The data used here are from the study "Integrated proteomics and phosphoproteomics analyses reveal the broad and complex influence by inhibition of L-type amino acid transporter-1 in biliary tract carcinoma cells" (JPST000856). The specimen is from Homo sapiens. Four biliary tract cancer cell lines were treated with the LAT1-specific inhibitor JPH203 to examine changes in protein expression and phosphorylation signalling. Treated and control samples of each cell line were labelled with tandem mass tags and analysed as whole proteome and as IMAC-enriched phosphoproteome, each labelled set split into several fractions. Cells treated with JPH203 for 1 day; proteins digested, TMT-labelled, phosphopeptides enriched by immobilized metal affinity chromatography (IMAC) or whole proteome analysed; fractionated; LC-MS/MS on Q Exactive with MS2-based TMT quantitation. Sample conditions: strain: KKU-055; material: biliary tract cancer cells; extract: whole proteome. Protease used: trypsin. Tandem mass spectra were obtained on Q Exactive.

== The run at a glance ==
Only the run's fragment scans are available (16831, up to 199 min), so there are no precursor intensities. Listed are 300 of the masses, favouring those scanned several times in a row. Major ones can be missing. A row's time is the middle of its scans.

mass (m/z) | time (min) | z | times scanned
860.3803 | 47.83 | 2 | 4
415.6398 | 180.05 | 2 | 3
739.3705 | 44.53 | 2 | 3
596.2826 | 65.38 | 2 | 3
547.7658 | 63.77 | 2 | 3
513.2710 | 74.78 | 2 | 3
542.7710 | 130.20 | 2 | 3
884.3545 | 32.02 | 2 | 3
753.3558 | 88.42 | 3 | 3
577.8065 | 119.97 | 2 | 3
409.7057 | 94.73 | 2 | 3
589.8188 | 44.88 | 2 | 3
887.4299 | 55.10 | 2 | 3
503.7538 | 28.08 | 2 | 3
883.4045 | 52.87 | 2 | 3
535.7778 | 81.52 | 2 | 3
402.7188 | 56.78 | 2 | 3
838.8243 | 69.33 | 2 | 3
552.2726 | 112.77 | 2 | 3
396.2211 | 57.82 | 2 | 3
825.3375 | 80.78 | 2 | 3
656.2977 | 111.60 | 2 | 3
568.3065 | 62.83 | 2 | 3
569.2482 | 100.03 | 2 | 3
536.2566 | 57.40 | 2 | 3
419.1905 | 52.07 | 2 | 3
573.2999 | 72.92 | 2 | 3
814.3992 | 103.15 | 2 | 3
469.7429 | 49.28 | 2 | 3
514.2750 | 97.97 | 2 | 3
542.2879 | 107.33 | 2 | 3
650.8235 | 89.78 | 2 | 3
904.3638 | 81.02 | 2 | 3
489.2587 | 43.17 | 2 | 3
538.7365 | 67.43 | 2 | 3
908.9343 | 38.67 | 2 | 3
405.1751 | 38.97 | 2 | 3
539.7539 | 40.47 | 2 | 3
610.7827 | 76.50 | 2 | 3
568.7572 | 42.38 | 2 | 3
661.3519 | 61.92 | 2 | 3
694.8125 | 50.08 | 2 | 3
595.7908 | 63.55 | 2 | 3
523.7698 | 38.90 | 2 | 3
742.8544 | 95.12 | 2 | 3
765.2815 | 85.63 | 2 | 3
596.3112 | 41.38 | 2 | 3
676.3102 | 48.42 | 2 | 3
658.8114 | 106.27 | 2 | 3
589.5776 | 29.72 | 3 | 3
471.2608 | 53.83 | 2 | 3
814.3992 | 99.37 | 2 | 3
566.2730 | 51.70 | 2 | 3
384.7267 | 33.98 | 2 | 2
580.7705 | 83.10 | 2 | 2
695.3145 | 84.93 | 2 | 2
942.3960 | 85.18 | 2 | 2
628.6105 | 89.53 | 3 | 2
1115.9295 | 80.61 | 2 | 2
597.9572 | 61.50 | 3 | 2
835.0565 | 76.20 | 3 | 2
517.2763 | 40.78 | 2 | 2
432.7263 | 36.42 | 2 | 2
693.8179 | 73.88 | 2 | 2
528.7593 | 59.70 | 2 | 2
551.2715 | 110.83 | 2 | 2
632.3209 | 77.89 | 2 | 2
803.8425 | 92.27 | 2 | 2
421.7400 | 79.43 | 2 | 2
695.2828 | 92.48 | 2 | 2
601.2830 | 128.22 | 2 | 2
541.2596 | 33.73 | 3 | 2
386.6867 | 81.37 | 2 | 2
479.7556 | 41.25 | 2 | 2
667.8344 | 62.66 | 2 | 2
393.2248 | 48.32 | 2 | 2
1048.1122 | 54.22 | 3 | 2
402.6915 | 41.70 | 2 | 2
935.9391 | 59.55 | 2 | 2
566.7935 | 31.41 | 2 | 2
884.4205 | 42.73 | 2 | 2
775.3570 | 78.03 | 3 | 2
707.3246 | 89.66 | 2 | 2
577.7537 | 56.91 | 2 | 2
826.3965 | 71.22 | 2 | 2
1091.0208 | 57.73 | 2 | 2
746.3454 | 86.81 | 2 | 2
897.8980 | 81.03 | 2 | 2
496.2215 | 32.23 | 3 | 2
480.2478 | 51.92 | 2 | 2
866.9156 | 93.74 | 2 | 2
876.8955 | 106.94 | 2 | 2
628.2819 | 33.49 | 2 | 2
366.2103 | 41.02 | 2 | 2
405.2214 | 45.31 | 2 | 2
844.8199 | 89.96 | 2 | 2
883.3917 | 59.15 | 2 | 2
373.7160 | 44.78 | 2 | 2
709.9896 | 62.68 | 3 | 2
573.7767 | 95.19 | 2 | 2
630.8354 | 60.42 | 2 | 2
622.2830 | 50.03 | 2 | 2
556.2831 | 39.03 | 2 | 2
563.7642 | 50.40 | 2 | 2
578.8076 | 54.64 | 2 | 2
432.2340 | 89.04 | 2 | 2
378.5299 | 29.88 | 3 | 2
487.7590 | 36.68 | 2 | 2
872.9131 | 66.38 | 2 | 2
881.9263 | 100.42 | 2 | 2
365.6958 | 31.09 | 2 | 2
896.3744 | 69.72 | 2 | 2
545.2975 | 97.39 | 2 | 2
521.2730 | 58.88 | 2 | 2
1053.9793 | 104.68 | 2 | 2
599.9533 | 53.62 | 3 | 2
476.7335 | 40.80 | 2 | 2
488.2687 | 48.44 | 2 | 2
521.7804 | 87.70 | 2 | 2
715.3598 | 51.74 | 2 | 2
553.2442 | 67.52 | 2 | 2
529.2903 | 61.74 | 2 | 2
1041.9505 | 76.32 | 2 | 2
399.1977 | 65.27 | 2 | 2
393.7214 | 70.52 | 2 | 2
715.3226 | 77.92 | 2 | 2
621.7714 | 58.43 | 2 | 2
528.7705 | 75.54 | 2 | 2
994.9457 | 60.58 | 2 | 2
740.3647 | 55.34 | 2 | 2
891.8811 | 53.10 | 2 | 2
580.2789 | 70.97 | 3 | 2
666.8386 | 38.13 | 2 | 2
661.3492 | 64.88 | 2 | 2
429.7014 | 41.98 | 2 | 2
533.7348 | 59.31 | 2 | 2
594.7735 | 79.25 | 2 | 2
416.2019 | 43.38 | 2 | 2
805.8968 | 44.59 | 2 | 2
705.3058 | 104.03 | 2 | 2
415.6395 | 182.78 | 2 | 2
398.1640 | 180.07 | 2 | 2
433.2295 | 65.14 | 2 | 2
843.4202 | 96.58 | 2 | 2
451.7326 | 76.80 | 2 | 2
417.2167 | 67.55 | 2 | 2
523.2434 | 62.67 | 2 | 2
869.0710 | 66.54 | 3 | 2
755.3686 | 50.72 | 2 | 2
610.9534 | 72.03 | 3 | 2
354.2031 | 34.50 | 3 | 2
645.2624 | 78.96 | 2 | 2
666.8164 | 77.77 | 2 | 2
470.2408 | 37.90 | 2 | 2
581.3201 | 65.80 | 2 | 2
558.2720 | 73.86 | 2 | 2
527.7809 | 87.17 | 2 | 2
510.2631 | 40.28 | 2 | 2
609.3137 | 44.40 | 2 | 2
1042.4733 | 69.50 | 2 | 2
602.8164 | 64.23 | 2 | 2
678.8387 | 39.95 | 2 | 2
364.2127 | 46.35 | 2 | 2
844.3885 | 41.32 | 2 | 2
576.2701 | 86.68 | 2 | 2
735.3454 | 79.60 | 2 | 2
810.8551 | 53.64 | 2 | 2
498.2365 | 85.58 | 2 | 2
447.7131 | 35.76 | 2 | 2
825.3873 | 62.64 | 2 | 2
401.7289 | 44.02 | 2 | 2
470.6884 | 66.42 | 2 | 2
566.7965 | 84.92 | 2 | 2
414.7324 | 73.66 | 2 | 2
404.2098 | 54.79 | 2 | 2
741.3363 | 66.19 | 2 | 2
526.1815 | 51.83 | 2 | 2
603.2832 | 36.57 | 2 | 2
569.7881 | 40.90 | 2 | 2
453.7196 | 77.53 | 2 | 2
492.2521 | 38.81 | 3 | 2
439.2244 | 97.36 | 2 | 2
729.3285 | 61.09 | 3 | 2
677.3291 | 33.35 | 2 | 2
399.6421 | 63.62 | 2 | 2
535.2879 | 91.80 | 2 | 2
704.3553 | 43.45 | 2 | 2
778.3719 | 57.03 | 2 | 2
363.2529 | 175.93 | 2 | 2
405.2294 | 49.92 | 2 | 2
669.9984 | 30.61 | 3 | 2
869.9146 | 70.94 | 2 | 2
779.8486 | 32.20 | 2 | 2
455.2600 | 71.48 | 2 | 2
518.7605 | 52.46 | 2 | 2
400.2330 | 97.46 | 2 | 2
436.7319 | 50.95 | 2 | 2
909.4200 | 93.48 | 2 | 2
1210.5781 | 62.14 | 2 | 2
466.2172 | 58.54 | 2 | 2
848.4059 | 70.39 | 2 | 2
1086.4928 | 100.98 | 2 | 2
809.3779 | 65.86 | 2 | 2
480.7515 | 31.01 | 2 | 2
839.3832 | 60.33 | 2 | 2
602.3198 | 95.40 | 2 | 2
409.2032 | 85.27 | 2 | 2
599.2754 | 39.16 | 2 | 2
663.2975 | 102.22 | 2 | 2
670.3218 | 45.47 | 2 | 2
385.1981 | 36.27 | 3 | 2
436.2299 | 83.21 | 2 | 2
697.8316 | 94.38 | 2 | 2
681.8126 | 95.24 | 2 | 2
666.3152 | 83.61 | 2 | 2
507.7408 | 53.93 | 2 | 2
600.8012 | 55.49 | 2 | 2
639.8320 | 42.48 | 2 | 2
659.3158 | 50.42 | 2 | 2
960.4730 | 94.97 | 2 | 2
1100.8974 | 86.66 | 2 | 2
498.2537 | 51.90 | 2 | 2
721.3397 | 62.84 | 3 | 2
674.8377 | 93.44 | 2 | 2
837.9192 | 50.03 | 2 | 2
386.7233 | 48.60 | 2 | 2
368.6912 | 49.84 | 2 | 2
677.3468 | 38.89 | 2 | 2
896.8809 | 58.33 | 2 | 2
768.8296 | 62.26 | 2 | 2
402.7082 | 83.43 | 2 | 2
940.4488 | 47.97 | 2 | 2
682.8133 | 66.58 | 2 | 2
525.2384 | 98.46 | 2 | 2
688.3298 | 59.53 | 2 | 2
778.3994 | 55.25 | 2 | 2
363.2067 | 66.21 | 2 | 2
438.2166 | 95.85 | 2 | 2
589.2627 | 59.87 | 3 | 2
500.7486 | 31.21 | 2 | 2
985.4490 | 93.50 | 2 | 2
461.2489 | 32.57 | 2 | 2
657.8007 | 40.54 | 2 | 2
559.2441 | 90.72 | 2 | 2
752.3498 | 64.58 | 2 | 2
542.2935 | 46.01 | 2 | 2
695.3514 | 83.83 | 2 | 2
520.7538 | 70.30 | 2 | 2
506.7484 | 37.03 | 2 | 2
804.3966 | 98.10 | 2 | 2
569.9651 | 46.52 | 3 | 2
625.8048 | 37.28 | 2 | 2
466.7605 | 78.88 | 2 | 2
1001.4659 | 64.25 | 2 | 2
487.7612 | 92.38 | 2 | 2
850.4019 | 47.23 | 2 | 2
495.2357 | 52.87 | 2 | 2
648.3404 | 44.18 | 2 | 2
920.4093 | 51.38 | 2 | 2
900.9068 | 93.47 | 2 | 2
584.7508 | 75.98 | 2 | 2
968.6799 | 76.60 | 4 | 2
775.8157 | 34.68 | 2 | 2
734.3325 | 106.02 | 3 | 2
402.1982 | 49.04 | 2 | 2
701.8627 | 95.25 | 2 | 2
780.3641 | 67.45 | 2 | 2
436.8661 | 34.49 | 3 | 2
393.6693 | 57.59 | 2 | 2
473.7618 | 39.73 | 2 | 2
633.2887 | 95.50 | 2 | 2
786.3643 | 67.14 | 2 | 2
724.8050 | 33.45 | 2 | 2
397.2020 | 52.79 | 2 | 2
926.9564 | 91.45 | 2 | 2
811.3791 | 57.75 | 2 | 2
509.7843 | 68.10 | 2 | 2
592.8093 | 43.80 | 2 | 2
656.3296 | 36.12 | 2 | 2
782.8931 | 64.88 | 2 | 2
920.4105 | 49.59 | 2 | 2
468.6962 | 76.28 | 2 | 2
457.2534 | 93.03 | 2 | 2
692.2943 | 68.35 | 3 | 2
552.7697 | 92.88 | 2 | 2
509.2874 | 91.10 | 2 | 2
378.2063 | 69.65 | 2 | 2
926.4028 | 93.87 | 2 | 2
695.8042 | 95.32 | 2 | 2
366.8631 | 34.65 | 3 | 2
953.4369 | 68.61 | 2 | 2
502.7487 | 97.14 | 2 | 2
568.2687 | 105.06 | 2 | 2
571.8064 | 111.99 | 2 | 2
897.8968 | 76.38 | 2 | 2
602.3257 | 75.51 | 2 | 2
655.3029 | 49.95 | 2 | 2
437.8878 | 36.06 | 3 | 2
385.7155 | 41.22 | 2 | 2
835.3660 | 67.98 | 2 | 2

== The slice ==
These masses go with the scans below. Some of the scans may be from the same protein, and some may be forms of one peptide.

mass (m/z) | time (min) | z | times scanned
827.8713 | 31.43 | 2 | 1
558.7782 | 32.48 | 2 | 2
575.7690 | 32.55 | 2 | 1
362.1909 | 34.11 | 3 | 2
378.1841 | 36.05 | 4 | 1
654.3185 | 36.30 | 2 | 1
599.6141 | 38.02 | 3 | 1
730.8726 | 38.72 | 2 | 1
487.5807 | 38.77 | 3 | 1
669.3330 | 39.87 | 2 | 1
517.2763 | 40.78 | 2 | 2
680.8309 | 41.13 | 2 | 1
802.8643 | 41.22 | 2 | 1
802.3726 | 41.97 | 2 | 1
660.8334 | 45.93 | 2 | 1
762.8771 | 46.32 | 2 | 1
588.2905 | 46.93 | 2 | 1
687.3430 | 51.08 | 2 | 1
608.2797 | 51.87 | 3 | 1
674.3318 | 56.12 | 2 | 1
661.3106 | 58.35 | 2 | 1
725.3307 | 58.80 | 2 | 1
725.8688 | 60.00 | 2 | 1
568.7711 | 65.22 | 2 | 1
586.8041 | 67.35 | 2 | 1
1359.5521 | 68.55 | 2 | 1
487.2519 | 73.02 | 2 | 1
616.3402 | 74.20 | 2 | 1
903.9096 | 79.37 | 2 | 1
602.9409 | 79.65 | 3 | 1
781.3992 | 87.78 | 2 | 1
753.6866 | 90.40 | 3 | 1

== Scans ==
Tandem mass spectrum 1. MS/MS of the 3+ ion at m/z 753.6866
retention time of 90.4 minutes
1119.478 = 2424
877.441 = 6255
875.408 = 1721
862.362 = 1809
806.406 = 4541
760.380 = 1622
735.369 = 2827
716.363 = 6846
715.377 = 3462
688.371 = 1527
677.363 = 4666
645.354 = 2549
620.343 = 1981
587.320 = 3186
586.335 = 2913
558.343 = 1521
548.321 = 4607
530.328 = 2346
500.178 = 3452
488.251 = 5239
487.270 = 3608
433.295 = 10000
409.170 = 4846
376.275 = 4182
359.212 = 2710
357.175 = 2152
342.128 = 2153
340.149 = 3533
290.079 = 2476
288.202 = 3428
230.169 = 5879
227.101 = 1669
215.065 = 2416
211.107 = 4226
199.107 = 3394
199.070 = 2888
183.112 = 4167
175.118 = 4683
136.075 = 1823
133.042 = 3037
What each peak is:
- 175.118: y1
- 288.202: y2
- 530.328: y4
- 645.354: y5
- 760.380: y6
- 875.408: y7
- 1119.478: y9
- 359.212: b1
- 487.270: b2
- 586.335: b3
- 715.377: b4
- 558.343: a3
- 342.128: internal-PED
- 357.175: internal-QVE
- 230.169: intact tag
Proposed peptides: {"(+229.16)-EQVEPTPEDEDDDIELR isolated at M+1": "70%", "(+229.16)-EQ(+0.98)VEPTPEDEDDDIELR": "20%"}
The 1 Da shift has two readings: isotope or deamidation.
Source protein: Isoform 2 of Retrotransposon-derived protein PEG10 (PEG10, Q86TG7-2) (or a close relative)

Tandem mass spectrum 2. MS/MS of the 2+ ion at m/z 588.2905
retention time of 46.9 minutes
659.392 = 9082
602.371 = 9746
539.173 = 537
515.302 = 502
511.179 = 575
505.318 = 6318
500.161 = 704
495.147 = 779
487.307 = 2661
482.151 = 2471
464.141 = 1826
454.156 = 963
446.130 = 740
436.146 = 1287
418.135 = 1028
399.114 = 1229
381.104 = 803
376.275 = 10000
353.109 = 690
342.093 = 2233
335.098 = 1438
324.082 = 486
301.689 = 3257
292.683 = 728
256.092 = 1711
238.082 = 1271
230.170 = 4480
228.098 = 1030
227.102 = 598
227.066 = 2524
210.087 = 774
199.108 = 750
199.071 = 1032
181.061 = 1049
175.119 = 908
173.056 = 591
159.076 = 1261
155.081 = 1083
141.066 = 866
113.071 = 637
What each peak is: -
Proposed peptides: unknown

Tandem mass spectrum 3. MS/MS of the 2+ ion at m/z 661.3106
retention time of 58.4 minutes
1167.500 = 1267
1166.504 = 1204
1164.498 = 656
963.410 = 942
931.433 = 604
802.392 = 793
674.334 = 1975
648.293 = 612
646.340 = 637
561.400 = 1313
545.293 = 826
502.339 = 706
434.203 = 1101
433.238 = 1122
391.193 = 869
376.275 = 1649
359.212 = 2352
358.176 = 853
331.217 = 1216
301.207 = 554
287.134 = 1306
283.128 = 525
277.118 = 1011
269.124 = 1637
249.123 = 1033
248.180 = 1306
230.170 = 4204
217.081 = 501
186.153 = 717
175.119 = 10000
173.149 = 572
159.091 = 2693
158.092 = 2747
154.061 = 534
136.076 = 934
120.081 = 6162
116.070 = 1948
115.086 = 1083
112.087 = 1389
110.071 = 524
What each peak is:
- 175.119: y1
- 391.193: y3
- 648.293: y5
- 963.410: y7
- 359.212: b1
- 545.293: b2
- 674.334: b3
- 802.392: b4
- 931.433: b5
- 158.092: y1-17
- 287.134: y2-17
- 331.217: a1
- 646.340: a3
- 217.081: internal-ES
- 112.087: imm(R-17)
- 159.091: imm(W)
- 230.170: intact tag
Proposed peptides: {"(+229.16)-EWEQESER": "90%"}
Source protein: PHD finger protein 3 (PHF3, Q92576)

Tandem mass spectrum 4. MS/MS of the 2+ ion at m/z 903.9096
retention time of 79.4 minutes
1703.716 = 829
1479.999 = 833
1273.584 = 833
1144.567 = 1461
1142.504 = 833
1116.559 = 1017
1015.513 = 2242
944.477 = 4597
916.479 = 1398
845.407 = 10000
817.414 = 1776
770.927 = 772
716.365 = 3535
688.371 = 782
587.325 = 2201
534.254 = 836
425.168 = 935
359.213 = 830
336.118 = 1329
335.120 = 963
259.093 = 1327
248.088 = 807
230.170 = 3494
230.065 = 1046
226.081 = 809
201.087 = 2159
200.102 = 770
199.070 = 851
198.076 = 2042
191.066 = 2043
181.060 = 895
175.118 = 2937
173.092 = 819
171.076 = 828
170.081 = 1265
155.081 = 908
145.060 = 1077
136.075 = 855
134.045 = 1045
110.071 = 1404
What each peak is:
- 134.045: y1
- 191.066: y2
- 248.088: y3
- 335.120: y4
- 359.213: b1
- 587.325: b2
- 716.365: b3
- 845.407: b4
- 944.477: b5
- 1015.513: b6
- 1144.567: b7
- 688.371: a3
- 817.414: a4
- 916.479: a5
- 1116.559: a7
- 145.060: internal-SG
- 173.092: internal-AE-28
- 200.102: internal-AQ
- 201.087: internal-AE
- 259.093: internal-EE
- 230.170: intact tag
Proposed peptides: {"(+229.16)-EK(+100.02)EEVAEEAQSGGD": "90%"}
Source protein: Gamma-synuclein (SNCG, O76070)

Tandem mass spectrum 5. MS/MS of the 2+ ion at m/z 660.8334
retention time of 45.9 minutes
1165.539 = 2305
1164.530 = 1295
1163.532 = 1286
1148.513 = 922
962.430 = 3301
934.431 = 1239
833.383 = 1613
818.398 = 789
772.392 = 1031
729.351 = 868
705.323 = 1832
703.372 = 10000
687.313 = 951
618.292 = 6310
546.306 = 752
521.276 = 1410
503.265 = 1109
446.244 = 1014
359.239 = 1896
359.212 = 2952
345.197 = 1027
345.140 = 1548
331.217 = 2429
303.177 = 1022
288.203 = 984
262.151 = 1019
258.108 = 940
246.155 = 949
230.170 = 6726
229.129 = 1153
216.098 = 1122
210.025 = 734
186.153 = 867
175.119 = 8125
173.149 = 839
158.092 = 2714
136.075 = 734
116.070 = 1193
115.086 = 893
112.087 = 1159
What each peak is:
- 175.119: y1
- 246.155: y2
- 359.239: y3
- 703.372: y6
- 818.398: y7
- 359.212: b1
- 446.244: b2
- 503.265: b3
- 618.292: b4
- 705.323: b5
- 833.383: b6
- 962.430: b7
- 158.092: y1-17
- 229.129: y2-17
- 687.313: b5-18
- 331.217: a1
- 934.431: a7
- 216.098: internal-SQ
- 258.108: internal-QE
- 345.140: internal-SQE
- 112.087: imm(R-17)
- 230.170: intact tag
Proposed peptides: {"(+229.16)-ESGN(+0.98)SQELAR": "99%"}
Source protein: RNA N(6)-adenosine-methyltransferase METTL16 (METTL16, Q86W50)

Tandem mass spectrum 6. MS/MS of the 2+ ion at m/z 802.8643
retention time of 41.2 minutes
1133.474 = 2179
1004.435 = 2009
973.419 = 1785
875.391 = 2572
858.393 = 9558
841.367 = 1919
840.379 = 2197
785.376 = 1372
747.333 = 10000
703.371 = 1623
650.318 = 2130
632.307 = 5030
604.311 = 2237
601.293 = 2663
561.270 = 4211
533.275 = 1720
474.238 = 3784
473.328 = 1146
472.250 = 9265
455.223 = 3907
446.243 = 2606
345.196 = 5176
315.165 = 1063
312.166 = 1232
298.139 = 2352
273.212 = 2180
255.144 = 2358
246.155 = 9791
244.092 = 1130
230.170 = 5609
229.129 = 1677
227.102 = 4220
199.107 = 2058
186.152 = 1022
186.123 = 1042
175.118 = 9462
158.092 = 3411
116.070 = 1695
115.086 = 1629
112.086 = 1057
What each peak is:
- 175.118: y1
- 246.155: y2
- 472.250: y4
- 601.293: y5
- 858.393: y7
- 973.419: y8
- 345.196: b1
- 474.238: b2
- 561.270: b3
- 632.307: b4
- 747.333: b5
- 875.391: b6
- 1004.435: b7
- 1133.474: b8
- 158.092: y1-17
- 229.129: y2-17
- 455.223: y4-17
- 840.379: y7-18
- 841.367: y7-17
- 446.243: a2
- 533.275: a3
- 604.311: a4
- 199.107: internal-EP-28
- 227.102: internal-EP
- 244.092: internal-N(+0.98)Q
- 298.139: internal-PEA
- 112.086: imm(R-17)
- 230.170: intact tag
Proposed peptides: {"(+229.16)-DESAN(+0.98)QEEPEAR": "99%"}
Source protein: Vasodilator-stimulated phosphoprotein (VASP, P50552)

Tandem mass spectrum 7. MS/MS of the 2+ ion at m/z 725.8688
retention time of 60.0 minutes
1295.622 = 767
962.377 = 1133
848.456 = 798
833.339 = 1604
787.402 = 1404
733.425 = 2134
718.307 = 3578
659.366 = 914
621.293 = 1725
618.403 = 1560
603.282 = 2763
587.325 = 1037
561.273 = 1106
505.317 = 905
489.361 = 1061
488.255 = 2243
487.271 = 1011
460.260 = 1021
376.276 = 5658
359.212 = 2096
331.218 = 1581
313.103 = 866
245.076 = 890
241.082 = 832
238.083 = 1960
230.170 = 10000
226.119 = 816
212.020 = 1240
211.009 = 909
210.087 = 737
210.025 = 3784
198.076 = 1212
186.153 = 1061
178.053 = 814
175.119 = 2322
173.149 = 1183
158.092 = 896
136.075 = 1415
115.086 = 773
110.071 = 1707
What each peak is:
- 376.276: y1
- 489.361: y2
- 618.403: y3
- 733.425: y4
- 848.456: y5
- 359.212: b1
- 488.255: b2
- 603.282: b3
- 718.307: b4
- 833.339: b5
- 962.377: b6
- 331.218: a1
- 460.260: a2
- 230.170: intact tag
Proposed peptides: {"(+229.16)-EEDN(+0.98)DEIK(+229.16)": "99%"}
Source protein: Cysteine and histidine-rich domain-containing protein 1 (CHORDC1, Q9UHD1)

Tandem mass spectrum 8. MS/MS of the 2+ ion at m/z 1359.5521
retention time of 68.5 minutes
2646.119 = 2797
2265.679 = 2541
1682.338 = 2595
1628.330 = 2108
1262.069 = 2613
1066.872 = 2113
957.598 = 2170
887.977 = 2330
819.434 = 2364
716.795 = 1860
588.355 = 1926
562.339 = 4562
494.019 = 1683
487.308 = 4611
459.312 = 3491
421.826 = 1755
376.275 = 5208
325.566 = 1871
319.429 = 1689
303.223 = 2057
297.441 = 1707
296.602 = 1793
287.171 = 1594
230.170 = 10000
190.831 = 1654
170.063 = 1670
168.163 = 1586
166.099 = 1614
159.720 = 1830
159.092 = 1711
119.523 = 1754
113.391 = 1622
What each peak is:
- 376.275: y1
- 562.339: y3
- 819.434: y5
- 487.308: b3
- 588.355: b4
- 303.223: a1
- 459.312: a3
- 230.170: intact tag
Proposed peptides: {"(+229.16)-TGVTS(+79.97)TSDS(+79.97)EEEGDDQEGEK(+229.16)": "20%", "(+229.16)-TGVTS(+79.97)TS(+79.97)DSEEEGDDQEGEK(+229.16)": "20%", "(+229.16)-TGVTS(+79.97)T(+79.97)SDSEEEGDDQEGEK(+229.16)": "15%", "(+229.16)-TGVTSTS(+79.97)DS(+79.97)EEEGDDQEGEK(+229.16)": "10%"}
The fragments leave the site open.
Source protein: PC4 and SFRS1-interacting protein (PSIP1, O75475), if the peptide is right

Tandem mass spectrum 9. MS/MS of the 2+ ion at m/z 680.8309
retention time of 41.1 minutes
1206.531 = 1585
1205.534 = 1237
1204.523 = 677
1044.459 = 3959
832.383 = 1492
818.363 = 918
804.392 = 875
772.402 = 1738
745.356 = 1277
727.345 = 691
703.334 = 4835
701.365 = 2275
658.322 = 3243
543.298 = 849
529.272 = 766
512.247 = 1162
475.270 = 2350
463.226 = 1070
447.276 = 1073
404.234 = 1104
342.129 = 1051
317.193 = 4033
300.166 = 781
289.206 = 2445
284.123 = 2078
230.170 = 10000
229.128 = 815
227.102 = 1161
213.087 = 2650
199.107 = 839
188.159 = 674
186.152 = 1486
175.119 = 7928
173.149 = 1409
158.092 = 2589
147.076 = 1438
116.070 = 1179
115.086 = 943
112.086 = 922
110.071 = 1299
What each peak is:
- 175.119: y1
- 317.193: y3
- 529.272: y5
- 703.334: y7
- 818.363: y8
- 543.298: b3
- 658.322: b4
- 745.356: b5
- 832.383: b6
- 1044.459: b8
- 158.092: y1-17
- 229.128: y2-17
- 300.166: y3-17
- 512.247: y5-17
- 727.345: b5-18
- 289.206: a1
- 804.392: a6
- 199.107: internal-PE-28
- 213.087: internal-PD
- 227.102: internal-PE
- 284.123: internal-PDA
- 342.129: internal-PED
- 112.086: imm(R-17)
- 230.170: intact tag
Proposed peptides: {"(+229.16)-SPEDSSPDAAR": "99%"}
Source protein: Pro-adrenomedullin (ADM, P35318)

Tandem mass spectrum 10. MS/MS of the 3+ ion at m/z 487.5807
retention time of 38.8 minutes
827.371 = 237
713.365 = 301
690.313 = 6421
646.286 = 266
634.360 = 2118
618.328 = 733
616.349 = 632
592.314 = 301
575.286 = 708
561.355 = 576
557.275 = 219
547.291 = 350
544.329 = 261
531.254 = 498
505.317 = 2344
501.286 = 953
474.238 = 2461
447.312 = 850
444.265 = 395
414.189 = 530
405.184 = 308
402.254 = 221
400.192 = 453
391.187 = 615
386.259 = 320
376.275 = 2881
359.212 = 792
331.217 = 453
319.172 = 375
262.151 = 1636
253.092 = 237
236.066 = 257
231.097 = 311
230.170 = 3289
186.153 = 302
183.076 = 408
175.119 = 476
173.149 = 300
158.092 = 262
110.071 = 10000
What each peak is:
- 376.275: y1
- 505.317: y2
- 634.360: y3
- 359.212: b1
- 474.238: b2
- 575.286: b3
- 690.313: b4
- 827.371: b5
- 414.189: b5^2
- 616.349: y3-18
- 557.275: b3-18
- 405.184: b5-18^2
- 331.217: a1
- 547.291: a3
- 253.092: internal-DH
- 110.071: imm(H)
- 230.170: intact tag
Proposed peptides: {"(+229.16)-EDTDHEEK(+229.16)": "99%"}
Source protein: PC4 and SFRS1-interacting protein (PSIP1, O75475)

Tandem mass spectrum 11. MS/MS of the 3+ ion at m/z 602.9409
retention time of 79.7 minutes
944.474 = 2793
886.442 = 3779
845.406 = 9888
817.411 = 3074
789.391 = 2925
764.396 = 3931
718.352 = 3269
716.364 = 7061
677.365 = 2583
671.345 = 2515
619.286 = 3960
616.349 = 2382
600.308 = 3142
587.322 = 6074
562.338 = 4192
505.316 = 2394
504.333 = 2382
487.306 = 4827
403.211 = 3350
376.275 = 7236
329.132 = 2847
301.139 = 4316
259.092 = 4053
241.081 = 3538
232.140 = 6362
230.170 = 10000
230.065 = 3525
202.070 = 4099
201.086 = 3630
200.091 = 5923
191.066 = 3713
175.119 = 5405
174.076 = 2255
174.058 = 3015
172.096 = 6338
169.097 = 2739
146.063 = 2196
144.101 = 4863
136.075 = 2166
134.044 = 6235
What each peak is:
- 134.044: y1
- 191.066: y2
- 587.322: b2
- 716.364: b3
- 845.406: b4
- 944.474: b5
- 817.411: a4
- 230.170: intact tag
Proposed peptides: {"(+229.16)-EK(+100.02)EEVAEEAQSGGD": "40%"}
Source protein: Gamma-synuclein (SNCG, O76070), if the peptide is right

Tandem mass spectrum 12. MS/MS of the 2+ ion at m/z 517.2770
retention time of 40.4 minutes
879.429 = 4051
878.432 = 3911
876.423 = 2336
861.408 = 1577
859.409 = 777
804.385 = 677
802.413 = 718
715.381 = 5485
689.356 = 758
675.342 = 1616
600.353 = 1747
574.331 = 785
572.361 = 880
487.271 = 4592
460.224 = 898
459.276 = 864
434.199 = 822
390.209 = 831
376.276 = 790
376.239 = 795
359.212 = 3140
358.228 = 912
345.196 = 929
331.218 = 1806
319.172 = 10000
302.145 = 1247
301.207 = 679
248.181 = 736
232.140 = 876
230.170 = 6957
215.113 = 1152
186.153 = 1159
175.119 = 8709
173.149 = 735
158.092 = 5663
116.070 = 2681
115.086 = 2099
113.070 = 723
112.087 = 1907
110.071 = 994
What each peak is:
- 175.119: y1
- 232.140: y2
- 319.172: y3
- 434.199: y4
- 675.342: y6
- 359.212: b1
- 487.271: b2
- 600.353: b3
- 715.381: b4
- 802.413: b5
- 158.092: y1-17
- 215.113: y2-17
- 302.145: y3-17
- 331.218: a1
- 459.276: a2
- 572.361: a3
- 112.087: imm(R-17)
- 230.170: intact tag
Proposed peptides: {"(+229.16)-EQLDSGR": "99%"}
Source protein: Peptidyl-prolyl cis-trans isomerase-like 4 (PPIL4, Q8WUA2)

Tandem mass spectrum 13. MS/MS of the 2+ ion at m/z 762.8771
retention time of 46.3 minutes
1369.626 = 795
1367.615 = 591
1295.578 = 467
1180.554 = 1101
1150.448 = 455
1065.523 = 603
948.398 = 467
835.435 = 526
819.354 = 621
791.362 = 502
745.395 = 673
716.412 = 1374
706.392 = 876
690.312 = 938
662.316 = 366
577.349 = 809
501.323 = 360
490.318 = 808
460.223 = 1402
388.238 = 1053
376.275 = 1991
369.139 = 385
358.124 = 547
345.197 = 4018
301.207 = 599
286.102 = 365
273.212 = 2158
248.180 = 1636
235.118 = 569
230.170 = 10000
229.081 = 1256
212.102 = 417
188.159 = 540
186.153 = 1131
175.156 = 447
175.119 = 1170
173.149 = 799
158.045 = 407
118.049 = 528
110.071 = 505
What each peak is:
- 376.275: y1
- 490.318: y2
- 577.349: y3
- 706.392: y4
- 835.435: y5
- 1065.523: y7
- 1180.554: y8
- 345.197: b1
- 460.223: b2
- 690.312: b4
- 819.354: b5
- 948.398: b6
- 662.316: a4
- 791.362: a5
- 230.170: intact tag
Proposed peptides: {"(+229.16)-N(+0.98)DTEEESNK(+229.16)": "99%"}
Source protein: Vezatin (VEZT, Q9HBM0)

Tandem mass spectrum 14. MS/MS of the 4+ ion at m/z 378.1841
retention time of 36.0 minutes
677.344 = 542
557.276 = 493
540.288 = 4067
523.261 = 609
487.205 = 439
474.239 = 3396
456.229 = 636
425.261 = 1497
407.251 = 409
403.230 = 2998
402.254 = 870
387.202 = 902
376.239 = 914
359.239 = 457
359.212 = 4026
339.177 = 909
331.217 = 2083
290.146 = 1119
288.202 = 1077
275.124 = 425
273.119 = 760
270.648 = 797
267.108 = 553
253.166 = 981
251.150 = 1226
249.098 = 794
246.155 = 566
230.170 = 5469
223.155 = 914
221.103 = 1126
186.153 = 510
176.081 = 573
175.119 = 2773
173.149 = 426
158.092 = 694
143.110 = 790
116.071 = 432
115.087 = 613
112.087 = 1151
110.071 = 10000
What each peak is: -
Proposed peptides: not identified

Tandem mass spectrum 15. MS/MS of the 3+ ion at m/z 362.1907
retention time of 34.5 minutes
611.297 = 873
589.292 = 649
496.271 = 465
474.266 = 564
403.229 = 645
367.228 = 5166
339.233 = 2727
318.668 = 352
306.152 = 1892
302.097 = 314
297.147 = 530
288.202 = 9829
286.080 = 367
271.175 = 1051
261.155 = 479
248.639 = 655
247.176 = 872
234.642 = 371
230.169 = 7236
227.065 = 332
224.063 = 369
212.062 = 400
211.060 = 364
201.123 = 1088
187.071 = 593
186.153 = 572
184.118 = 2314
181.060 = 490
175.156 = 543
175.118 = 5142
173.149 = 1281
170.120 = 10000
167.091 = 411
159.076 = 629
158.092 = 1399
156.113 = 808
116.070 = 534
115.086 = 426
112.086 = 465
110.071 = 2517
What each peak is:
- 175.118: y1
- 288.202: y2
- 403.229: y3
- 474.266: y4
- 589.292: y5
- 367.228: b1
- 184.118: b1^2
- 496.271: b2
- 248.639: b2^2
- 611.297: b3
- 306.152: b3^2
- 158.092: y1-17
- 271.175: y2-17
- 297.147: b3-18^2
- 339.233: a1
- 159.076: internal-DA-28
- 187.071: internal-DA
- 302.097: internal-DAD
- 110.071: imm(H)
- 112.086: imm(R-17)
- 230.169: intact tag
Proposed peptides: {"(+229.16)-HEDADIR": "99%"}
Source protein: Beta-glucuronidase (GUSB, P08236)

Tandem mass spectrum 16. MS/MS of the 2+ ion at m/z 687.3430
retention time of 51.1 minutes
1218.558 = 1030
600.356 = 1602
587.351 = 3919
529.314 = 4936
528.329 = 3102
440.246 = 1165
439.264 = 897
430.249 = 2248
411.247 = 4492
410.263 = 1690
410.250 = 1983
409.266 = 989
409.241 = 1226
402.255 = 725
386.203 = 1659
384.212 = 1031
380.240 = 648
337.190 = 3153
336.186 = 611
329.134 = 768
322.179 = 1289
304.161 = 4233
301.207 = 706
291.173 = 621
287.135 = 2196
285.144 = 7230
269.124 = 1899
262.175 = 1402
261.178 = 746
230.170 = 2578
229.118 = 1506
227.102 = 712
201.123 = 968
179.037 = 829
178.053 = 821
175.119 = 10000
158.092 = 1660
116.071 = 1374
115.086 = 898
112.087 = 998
What each peak is:
- 175.119: y1
- 304.161: y2
- 301.207: b1
- 430.249: b2
- 529.314: b3
- 600.356: b4
- 158.092: y1-17
- 287.135: y2-17
- 402.255: a2
- 112.087: imm(R-17)
- 230.170: intact tag
Proposed peptides: {"(+229.16)-AEVAPEEDER": "99%"}
Source protein: Cyclic AMP-dependent transcription factor ATF-3 (ATF3, P18847)

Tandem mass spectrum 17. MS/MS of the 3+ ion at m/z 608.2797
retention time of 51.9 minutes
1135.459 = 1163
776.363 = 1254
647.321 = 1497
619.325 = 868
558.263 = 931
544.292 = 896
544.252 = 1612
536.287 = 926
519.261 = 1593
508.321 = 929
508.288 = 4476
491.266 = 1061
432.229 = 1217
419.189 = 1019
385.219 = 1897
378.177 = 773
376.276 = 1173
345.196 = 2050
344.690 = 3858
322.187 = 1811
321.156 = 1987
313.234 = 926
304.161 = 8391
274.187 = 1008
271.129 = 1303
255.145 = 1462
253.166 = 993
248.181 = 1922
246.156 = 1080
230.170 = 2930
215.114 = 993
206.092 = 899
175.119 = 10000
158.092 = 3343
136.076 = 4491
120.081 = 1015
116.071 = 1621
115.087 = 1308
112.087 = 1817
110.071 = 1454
What each peak is:
- 175.119: y1
- 304.161: y2
- 419.189: y3
- 344.690: y5^2
- 345.196: b1
- 432.229: b2
- 519.261: b3
- 647.321: b4
- 776.363: b5
- 1135.459: b8
- 158.092: y1-17
- 558.263: y4-17
- 491.266: a3
- 619.325: a4
- 385.219: internal-DIR
- 112.087: imm(R-17)
- 230.170: intact tag
Proposed peptides: {"(+229.16)-DSSQEEDDIRDER": "99%"}
Source protein: Zinc finger protein 711 (ZNF711, Q9Y462)

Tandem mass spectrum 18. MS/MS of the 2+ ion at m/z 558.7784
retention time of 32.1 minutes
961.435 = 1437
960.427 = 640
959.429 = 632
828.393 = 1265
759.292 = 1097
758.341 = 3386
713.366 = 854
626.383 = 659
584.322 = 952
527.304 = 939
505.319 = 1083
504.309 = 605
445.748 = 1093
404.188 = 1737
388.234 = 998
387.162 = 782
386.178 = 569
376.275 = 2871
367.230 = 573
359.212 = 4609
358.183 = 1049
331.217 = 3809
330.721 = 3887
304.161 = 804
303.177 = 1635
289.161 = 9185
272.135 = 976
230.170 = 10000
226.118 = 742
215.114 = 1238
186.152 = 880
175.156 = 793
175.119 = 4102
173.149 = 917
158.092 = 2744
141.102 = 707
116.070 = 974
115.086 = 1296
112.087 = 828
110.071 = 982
What each peak is:
- 175.119: y1
- 289.161: y3
- 404.188: y4
- 758.341: y8
- 359.212: b1
- 527.304: b3
- 584.322: b4
- 713.366: b5
- 828.393: b6
- 158.092: y1-17
- 215.114: y2-17
- 272.135: y3-17
- 386.178: y4-18
- 387.162: y4-17
- 331.217: a1
- 226.118: internal-PAG
- 112.087: imm(R-17)
- 230.170: intact tag
Proposed peptides: {"(+229.16)-EPAGEN(+0.98)GGR": "99%"}
Source protein: NADPH--cytochrome P450 reductase (POR, P16435)

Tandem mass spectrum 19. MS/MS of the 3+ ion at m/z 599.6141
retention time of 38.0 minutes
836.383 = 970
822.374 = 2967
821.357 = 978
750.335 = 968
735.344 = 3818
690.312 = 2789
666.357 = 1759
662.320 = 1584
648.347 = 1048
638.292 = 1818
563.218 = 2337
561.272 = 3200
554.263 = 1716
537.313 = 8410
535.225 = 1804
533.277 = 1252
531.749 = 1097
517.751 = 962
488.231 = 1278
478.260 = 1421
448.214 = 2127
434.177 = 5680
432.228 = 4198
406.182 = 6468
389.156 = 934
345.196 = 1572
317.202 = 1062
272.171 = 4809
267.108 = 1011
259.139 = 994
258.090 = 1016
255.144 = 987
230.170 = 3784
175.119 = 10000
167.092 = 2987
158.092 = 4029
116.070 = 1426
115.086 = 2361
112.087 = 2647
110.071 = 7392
What each peak is:
- 175.119: y1
- 478.260: y4
- 638.292: y5
- 735.344: y6
- 822.374: y7
- 554.263: y9^2
- 317.202: b1
- 432.228: b2
- 561.272: b3
- 690.312: b4
- 488.231: b6^2
- 531.749: b7^2
- 158.092: y1-17
- 259.139: y2-17
- 533.277: a3
- 662.320: a4
- 112.087: imm(R-17)
- 230.170: intact tag
Proposed peptides: {"(+229.16)-SDEEERSPC(+57.02)TTTR": "99%"}
Source protein: Tumor necrosis factor receptor superfamily member 10A (TNFRSF10A, O00220)

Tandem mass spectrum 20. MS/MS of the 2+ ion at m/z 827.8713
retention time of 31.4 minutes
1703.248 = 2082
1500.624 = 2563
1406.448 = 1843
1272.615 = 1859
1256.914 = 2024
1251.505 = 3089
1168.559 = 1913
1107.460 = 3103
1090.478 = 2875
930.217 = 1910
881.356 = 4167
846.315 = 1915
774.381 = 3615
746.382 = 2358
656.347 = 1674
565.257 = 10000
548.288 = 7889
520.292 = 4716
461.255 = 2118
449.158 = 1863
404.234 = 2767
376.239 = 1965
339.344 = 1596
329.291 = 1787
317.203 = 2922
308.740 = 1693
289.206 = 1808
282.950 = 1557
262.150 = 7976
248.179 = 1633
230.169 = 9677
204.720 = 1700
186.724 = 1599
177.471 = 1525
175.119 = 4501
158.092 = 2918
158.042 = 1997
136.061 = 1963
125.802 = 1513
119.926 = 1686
What each peak is:
- 175.119: y1
- 262.150: y2
- 565.257: y5
- 881.356: y9
- 1107.460: y11
- 1251.505: y13
- 317.203: b1
- 404.234: b2
- 461.255: b3
- 548.288: b4
- 774.381: b6
- 1090.478: b10
- 158.092: y1-17
- 289.206: a1
- 376.239: a2
- 520.292: a4
- 746.382: a6
- 230.169: intact tag
Proposed peptides: {"(+229.16)-SSGSPEGGSDSSESR": "99%"}
Source protein: E3 ubiquitin-protein ligase HECTD1 (HECTD1, Q9ULT8)

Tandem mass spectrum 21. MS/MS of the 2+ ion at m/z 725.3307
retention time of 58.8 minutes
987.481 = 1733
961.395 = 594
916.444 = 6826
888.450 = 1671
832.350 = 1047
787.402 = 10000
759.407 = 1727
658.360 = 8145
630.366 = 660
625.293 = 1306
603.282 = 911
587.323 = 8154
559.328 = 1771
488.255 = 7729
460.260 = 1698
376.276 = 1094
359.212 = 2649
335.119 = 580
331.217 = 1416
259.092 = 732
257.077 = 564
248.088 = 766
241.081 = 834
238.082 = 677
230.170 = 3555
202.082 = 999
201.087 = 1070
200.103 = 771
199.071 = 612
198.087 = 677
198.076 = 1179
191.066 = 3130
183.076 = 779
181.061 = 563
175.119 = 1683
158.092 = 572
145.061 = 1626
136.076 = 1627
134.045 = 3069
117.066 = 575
Relative to scan 4, this peptide measures about 357.16 Da lighter. The peaks in common include scan 4's b1, y1, y2, y3 and y4. Shifted by that mass: that scan's b4 to 488.255 (b2 here), b5 to 587.323 (b3 here), b6 to 658.360 (b4 here), b7 to 787.402 (b5 here).
What each peak is:
- 134.045: y1
- 191.066: y2
- 248.088: y3
- 335.119: y4
- 359.212: b1
- 488.255: b2
- 587.323: b3
- 658.360: b4
- 787.402: b5
- 916.444: b6
- 987.481: b7
- 331.217: a1
- 460.260: a2
- 559.328: a3
- 630.366: a4
- 759.407: a5
- 888.450: a6
- 117.066: internal-SG-28
- 145.061: internal-SG
- 183.076: internal-AE-18
- 200.103: internal-AQ
- 201.087: internal-AE
- 202.082: internal-SGG
- 241.081: internal-EE-18
- 259.092: internal-EE
- 230.170: intact tag
Proposed peptides: {"(+229.16)-EEVAEEAQSGGD": "99%"}
Source protein: Gamma-synuclein (SNCG, O76070)

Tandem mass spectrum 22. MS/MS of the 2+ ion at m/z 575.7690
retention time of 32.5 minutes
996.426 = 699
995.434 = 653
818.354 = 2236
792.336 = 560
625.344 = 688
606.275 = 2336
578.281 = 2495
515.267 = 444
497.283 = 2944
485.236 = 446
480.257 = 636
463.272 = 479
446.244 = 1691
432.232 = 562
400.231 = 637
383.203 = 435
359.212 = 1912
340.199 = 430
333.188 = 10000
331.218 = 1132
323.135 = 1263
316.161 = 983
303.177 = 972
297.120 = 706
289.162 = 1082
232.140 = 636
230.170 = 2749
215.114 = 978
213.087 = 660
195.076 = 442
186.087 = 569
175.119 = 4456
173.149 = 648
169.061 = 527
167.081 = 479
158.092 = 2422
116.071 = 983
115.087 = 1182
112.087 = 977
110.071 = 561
What each peak is:
- 175.119: y1
- 232.140: y2
- 333.188: y3
- 792.336: y7
- 359.212: b1
- 446.244: b2
- 606.275: b3
- 818.354: b5
- 158.092: y1-17
- 215.114: y2-17
- 316.161: y3-17
- 331.218: a1
- 578.281: a3
- 213.087: internal-PN(+0.98)
- 112.087: imm(R-17)
- 230.170: intact tag
Proposed peptides: {"(+229.16)-ESC(+57.02)PN(+0.98)TGR": "99%"}
Source protein: Histone-lysine N-methyltransferase NSD2 (NSD2, O96028)

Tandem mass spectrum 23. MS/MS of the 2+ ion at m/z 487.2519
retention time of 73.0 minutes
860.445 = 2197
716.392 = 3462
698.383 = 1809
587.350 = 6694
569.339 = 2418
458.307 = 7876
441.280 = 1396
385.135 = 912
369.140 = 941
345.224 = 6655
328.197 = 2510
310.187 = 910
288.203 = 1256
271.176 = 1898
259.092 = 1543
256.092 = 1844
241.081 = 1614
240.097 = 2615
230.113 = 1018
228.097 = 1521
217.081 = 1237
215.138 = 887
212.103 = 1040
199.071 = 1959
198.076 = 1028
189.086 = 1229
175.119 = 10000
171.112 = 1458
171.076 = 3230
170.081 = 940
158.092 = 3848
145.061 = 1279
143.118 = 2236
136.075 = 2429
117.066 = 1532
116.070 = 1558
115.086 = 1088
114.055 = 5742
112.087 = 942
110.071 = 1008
What each peak is:
- 175.119: y1
- 288.203: y2
- 345.224: y3
- 458.307: y4
- 587.350: y5
- 716.392: y6
- 860.445: y8
- 114.055: b1
- 171.076: b2
- 158.092: y1-17
- 271.176: y2-17
- 328.197: y3-17
- 441.280: y4-17
- 569.339: y5-18
- 698.383: y6-18
- 240.097: b3-18
- 369.140: b4-18
- 230.113: a3
- 117.066: internal-GS-28
- 143.118: internal-LG-28
- 145.061: internal-GS
- 171.112: internal-LG
- 189.086: internal-SE-28
- 199.071: internal-SE-18
- 217.081: internal-SE
- 241.081: internal-EE-18
- 259.092: internal-EE
- 112.087: imm(R-17)
Proposed peptides: {"(+42.01)-AGSEELGLR": "99%"}
Source protein: Bcl-2-like protein 12 (BCL2L12, Q9HB09)

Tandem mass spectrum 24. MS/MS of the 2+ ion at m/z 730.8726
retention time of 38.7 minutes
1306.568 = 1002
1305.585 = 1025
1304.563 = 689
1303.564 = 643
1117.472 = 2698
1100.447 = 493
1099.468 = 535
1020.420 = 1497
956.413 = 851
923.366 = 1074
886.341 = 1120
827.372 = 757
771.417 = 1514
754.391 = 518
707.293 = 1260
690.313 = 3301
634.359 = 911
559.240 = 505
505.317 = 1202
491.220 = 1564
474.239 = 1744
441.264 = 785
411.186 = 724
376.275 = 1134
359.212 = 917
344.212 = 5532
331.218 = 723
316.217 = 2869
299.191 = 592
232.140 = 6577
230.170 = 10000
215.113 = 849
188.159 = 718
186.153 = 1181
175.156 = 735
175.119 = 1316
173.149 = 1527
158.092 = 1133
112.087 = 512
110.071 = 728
The same neutral mass as scan 10, at another charge and at about the same time. The peaks in common include scan 10's b1, b2, b4, b5, y1, y2 and y3.
What each peak is:
- 376.275: y1
- 505.317: y2
- 634.359: y3
- 771.417: y4
- 359.212: b1
- 474.239: b2
- 690.313: b4
- 827.372: b5
- 956.413: b6
- 754.391: y4-17
- 331.218: a1
- 110.071: imm(H)
- 230.170: intact tag
Proposed peptides: {"(+229.16)-EDTDHEEK(+229.16)": "90%"}
Source protein: PC4 and SFRS1-interacting protein (PSIP1, O75475)

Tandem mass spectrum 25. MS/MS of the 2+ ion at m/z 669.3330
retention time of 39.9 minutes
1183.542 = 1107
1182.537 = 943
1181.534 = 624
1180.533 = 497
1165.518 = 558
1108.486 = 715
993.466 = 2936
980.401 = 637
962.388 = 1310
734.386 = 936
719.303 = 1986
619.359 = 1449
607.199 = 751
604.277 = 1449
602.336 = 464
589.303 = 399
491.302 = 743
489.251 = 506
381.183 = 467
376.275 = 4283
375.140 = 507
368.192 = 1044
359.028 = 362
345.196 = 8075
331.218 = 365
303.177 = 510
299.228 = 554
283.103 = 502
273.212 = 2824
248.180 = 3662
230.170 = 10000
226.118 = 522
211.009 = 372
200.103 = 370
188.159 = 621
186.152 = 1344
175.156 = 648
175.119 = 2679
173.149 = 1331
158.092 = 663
What each peak is:
- 376.275: y1
- 491.302: y2
- 619.359: y3
- 734.386: y4
- 993.466: y7
- 345.196: b1
- 489.251: b3
- 604.277: b4
- 719.303: b5
- 962.388: b7
- 602.336: y3-17
- 230.170: intact tag
Proposed peptides: {"(+229.16)-N(+0.98)GSDDQDK(+229.16)": "99%"}
Source protein: Kinectin (KTN1, Q86UP2)

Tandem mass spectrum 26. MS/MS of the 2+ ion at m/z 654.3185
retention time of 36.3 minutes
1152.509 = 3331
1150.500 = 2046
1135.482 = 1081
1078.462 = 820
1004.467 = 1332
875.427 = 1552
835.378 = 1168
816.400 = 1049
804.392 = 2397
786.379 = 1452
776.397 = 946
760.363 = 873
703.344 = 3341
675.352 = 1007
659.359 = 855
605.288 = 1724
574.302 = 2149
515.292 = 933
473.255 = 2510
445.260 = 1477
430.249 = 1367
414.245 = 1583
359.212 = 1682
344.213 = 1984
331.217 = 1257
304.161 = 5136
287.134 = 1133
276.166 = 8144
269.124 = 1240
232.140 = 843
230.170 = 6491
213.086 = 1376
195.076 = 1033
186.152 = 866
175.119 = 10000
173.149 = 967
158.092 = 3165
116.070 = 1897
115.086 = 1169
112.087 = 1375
What each peak is:
- 175.119: y1
- 304.161: y2
- 605.288: y5
- 835.378: y7
- 344.213: b1
- 473.255: b2
- 574.302: b3
- 703.344: b4
- 804.392: b5
- 875.427: b6
- 1004.467: b7
- 158.092: y1-17
- 287.134: y2-17
- 786.379: b5-18
- 445.260: a2
- 675.352: a4
- 776.397: a5
- 112.087: imm(R-17)
- 230.170: intact tag
Proposed peptides: {"(+229.16)-NETETAEER": "99%"}
Source protein: Golgin subfamily B member 1 (GOLGB1, Q14789)

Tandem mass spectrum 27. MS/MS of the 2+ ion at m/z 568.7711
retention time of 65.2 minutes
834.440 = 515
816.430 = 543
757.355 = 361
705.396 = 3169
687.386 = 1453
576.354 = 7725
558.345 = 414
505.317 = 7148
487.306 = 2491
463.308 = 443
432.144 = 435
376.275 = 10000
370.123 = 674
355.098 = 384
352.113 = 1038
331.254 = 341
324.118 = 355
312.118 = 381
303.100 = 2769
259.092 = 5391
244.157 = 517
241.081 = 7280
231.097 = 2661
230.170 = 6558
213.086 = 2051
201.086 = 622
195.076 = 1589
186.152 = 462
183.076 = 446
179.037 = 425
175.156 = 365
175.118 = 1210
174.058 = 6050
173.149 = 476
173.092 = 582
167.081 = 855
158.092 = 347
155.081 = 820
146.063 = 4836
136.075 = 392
What each peak is:
- 376.275: y1
- 576.354: y3
- 705.396: y4
- 834.440: y5
- 174.058: b1
- 303.100: b2
- 432.144: b3
- 558.345: y3-18
- 687.386: y4-18
- 816.430: y5-18
- 146.063: a1
- 173.092: internal-EA-28
- 183.076: internal-EA-18
- 201.086: internal-EA
- 231.097: internal-EE-28
- 241.081: internal-EE-18
- 259.092: internal-EE
- 230.170: intact tag
Proposed peptides: {"(+42.01)-MEEEEAK(+229.16)": "75%", "(+42.01)-MEEEAEK(+229.16)": "25%"}
Two adjacent residues could be the other way round.
Source protein: Sodium/calcium exchanger 3 (SLC8A3, P57103) (or a close relative), if the peptide is right

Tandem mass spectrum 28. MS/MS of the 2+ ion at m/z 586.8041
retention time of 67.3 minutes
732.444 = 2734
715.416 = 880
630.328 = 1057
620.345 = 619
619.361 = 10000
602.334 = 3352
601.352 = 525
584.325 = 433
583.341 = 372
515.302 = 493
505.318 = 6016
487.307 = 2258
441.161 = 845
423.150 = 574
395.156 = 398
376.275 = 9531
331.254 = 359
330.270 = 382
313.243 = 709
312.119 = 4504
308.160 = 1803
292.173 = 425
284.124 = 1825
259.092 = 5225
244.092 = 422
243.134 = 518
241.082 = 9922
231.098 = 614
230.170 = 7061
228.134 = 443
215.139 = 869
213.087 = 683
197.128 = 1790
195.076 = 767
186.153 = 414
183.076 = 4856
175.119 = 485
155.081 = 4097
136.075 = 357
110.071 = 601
What each peak is: -
Proposed peptides: no confident match

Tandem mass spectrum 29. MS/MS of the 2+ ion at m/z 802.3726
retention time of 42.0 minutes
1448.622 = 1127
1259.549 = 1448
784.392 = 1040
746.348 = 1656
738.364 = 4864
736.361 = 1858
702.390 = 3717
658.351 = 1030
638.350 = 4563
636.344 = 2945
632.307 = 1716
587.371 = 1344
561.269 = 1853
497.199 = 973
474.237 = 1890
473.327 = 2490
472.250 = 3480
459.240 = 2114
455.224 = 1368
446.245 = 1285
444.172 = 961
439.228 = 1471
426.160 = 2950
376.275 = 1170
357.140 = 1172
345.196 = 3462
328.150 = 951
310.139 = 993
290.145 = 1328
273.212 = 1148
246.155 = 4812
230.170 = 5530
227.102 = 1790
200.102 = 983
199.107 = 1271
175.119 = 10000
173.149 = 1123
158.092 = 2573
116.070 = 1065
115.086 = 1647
Against scan 6, this peptide measures about 0.98 Da lighter. The peaks in common include that scan's b1, b2, b3, b4, y1, y2 and y4. Moved by the same mass: that scan's b5 to 746.348.
What each peak is:
- 175.119: y1
- 246.155: y2
- 472.250: y4
- 1259.549: y11
- 345.196: b1
- 474.237: b2
- 561.269: b3
- 632.307: b4
- 746.348: b5
- 158.092: y1-17
- 455.224: y4-17
- 446.245: a2
- 230.170: intact tag
Proposed peptides: {"(+229.16)-DESANQEEPEAR": "99%"}
Source protein: Vasodilator-stimulated phosphoprotein (VASP, P50552)

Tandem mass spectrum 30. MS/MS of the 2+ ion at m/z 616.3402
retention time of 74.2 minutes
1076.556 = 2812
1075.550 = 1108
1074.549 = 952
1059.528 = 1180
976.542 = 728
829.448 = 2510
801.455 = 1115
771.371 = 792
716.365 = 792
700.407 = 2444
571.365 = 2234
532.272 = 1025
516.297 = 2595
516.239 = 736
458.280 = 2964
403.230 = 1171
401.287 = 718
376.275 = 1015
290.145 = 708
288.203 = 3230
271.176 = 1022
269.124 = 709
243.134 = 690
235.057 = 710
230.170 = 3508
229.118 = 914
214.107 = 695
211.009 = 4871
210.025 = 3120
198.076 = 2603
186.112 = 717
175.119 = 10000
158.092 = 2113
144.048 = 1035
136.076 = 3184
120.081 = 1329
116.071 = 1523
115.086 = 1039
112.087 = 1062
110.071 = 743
What each peak is:
- 175.119: y1
- 403.230: y3
- 532.272: y4
- 458.280: b2
- 571.365: b3
- 700.407: b4
- 829.448: b5
- 158.092: y1-17
- 801.455: a5
- 112.087: imm(R-17)
- 230.170: intact tag
Proposed peptides: {"(+229.16)-EVLEQ(+0.98)VER": "99%"}
Source protein: Tyrosine-protein kinase Yes (YES1, P07947) (or a close relative)

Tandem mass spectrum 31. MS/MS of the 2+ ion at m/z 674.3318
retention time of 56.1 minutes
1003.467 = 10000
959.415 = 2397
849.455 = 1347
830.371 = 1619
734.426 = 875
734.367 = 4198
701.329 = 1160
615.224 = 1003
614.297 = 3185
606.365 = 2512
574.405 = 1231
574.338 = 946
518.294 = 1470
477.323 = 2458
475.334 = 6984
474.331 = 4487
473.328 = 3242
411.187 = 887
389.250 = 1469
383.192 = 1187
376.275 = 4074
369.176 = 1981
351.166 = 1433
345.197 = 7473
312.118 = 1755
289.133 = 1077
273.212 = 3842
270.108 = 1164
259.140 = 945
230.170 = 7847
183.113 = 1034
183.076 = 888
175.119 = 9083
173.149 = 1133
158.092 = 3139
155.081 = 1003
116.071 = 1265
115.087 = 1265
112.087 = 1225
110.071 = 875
What each peak is:
- 175.119: y1
- 389.250: y3
- 518.294: y4
- 734.367: y6
- 1003.467: y9
- 345.197: b1
- 614.297: b4
- 701.329: b5
- 830.371: b6
- 959.415: b7
- 158.092: y1-17
- 259.140: y2-17
- 155.081: internal-PG
- 270.108: internal-PGD
- 615.224: internal-PGDSEE
- 112.087: imm(R-17)
- 230.170: intact tag
Proposed peptides: {"(+229.16)-DPGDSEELTR": "99%"}
Source protein: Uncharacterized protein C1orf198 (C1orf198, Q9H425)

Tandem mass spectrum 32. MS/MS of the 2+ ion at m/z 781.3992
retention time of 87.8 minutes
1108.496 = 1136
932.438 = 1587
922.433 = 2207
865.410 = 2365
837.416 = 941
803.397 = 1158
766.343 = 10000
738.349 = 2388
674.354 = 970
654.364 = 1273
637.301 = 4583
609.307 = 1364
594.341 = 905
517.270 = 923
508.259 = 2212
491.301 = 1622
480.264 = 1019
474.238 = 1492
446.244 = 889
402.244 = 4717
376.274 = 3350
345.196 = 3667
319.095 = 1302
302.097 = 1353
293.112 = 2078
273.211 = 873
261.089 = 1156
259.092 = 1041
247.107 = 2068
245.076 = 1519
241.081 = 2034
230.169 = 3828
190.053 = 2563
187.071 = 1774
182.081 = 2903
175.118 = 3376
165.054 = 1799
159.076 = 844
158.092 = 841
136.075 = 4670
What each peak is:
- 175.118: y1
- 402.244: y3
- 517.270: y4
- 609.307: y10^2
- 345.196: b1
- 474.238: b2
- 674.354: b4
- 803.397: b5
- 932.438: b6
- 158.092: y1-17
- 446.244: a2
- 230.169: intact tag
Proposed peptides: {"(+229.16)-DELSEEIN(+0.98)NLR": "99%"}
Source protein: Isoform 2 of Retrotransposon-derived protein PEG10 (PEG10, Q86TG7-2) (or a close relative)

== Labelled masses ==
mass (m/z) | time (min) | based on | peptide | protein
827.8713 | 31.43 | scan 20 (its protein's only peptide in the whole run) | (+229.16)-SSGSPEGGSDSSESR | HECTD1 (rests on one peptide)
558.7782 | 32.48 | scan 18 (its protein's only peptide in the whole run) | (+229.16)-EPAGEN(+0.98)GGR | POR (rests on one peptide)
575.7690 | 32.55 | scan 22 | (+229.16)-ESC(+57.02)PN(+0.98)TGR | NSD2
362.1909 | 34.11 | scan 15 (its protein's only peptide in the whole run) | (+229.16)-HEDADIR | GUSB (rests on one peptide)
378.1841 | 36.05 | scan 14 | unknown | -
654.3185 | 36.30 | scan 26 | (+229.16)-NETETAEER | GOLGB1
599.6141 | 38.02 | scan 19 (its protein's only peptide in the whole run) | (+229.16)-SDEEERSPC(+57.02)TTTR | TNFRSF10A (rests on one peptide)
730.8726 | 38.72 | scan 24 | (+229.16)-EDTDHEEK(+229.16) | PSIP1
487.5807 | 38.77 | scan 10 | (+229.16)-EDTDHEEK(+229.16) | PSIP1
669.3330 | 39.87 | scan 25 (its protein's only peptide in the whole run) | (+229.16)-N(+0.98)GSDDQDK(+229.16) | KTN1 (rests on one peptide)
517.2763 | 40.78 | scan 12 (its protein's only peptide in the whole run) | (+229.16)-EQLDSGR | PPIL4 (rests on one peptide)
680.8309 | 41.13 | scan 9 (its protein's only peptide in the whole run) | (+229.16)-SPEDSSPDAAR | ADM (rests on one peptide)
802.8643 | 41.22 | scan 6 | (+229.16)-DESAN(+0.98)QEEPEAR | VASP
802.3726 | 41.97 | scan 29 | (+229.16)-DESANQEEPEAR | VASP
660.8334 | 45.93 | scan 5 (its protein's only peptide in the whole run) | (+229.16)-ESGN(+0.98)SQELAR | METTL16 (rests on one peptide)
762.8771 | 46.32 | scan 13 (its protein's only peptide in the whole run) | (+229.16)-N(+0.98)DTEEESNK(+229.16) | VEZT (rests on one peptide)
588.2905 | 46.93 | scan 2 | unknown | -
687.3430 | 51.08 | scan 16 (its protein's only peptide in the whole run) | (+229.16)-AEVAPEEDER | ATF3 (rests on one peptide)
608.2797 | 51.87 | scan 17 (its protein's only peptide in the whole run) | (+229.16)-DSSQEEDDIRDER | ZNF711 (rests on one peptide)
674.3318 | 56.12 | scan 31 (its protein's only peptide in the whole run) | (+229.16)-DPGDSEELTR | C1orf198 (rests on one peptide)
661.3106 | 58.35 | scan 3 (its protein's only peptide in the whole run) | (+229.16)-EWEQESER | PHF3 (rests on one peptide)
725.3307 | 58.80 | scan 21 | (+229.16)-EEVAEEAQSGGD | SNCG
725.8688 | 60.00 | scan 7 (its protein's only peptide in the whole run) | (+229.16)-EEDN(+0.98)DEIK(+229.16) | CHORDC1 (rests on one peptide)
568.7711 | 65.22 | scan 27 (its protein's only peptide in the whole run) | (+42.01)-MEEEEAK(+229.16) (uncertain) | SLC8A3 (or a close relative), if the peptide is right (rests on one peptide)
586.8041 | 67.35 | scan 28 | unknown | -
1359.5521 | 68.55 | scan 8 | (+229.16)-TGVTS(+79.97)TSDS(+79.97)EEEGDDQEGEK(+229.16) (only a guess) | PSIP1, if the peptide is right
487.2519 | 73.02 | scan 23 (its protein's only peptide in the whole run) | (+42.01)-AGSEELGLR | BCL2L12 (rests on one peptide)
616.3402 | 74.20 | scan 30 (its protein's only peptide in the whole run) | (+229.16)-EVLEQ(+0.98)VER | YES1 (or a close relative) (rests on one peptide)
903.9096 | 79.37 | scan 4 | (+229.16)-EK(+100.02)EEVAEEAQSGGD | SNCG
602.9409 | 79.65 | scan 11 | (+229.16)-EK(+100.02)EEVAEEAQSGGD (only a guess) | SNCG, if the peptide is right
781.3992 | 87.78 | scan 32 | (+229.16)-DELSEEIN(+0.98)NLR | PEG10 (or a close relative)
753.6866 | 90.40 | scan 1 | (+229.16)-EQVEPTPEDEDDDIELR isolated at M+1 (uncertain) | PEG10 (or a close relative)

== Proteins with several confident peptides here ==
- Scans 1 and 32: 2 peptides of Isoform 2 of Retrotransposon-derived protein PEG10 (PEG10, Q86TG7-2). These scans cover residues 7-17 and 46-62 of its 325 residues. Each could also come from a close relative.
- Scans 4 and 21: 2 peptides of Gamma-synuclein (SNCG, O76070). These scans cover residues 114-127 of its 127 residues. Scan 11 may belong here too.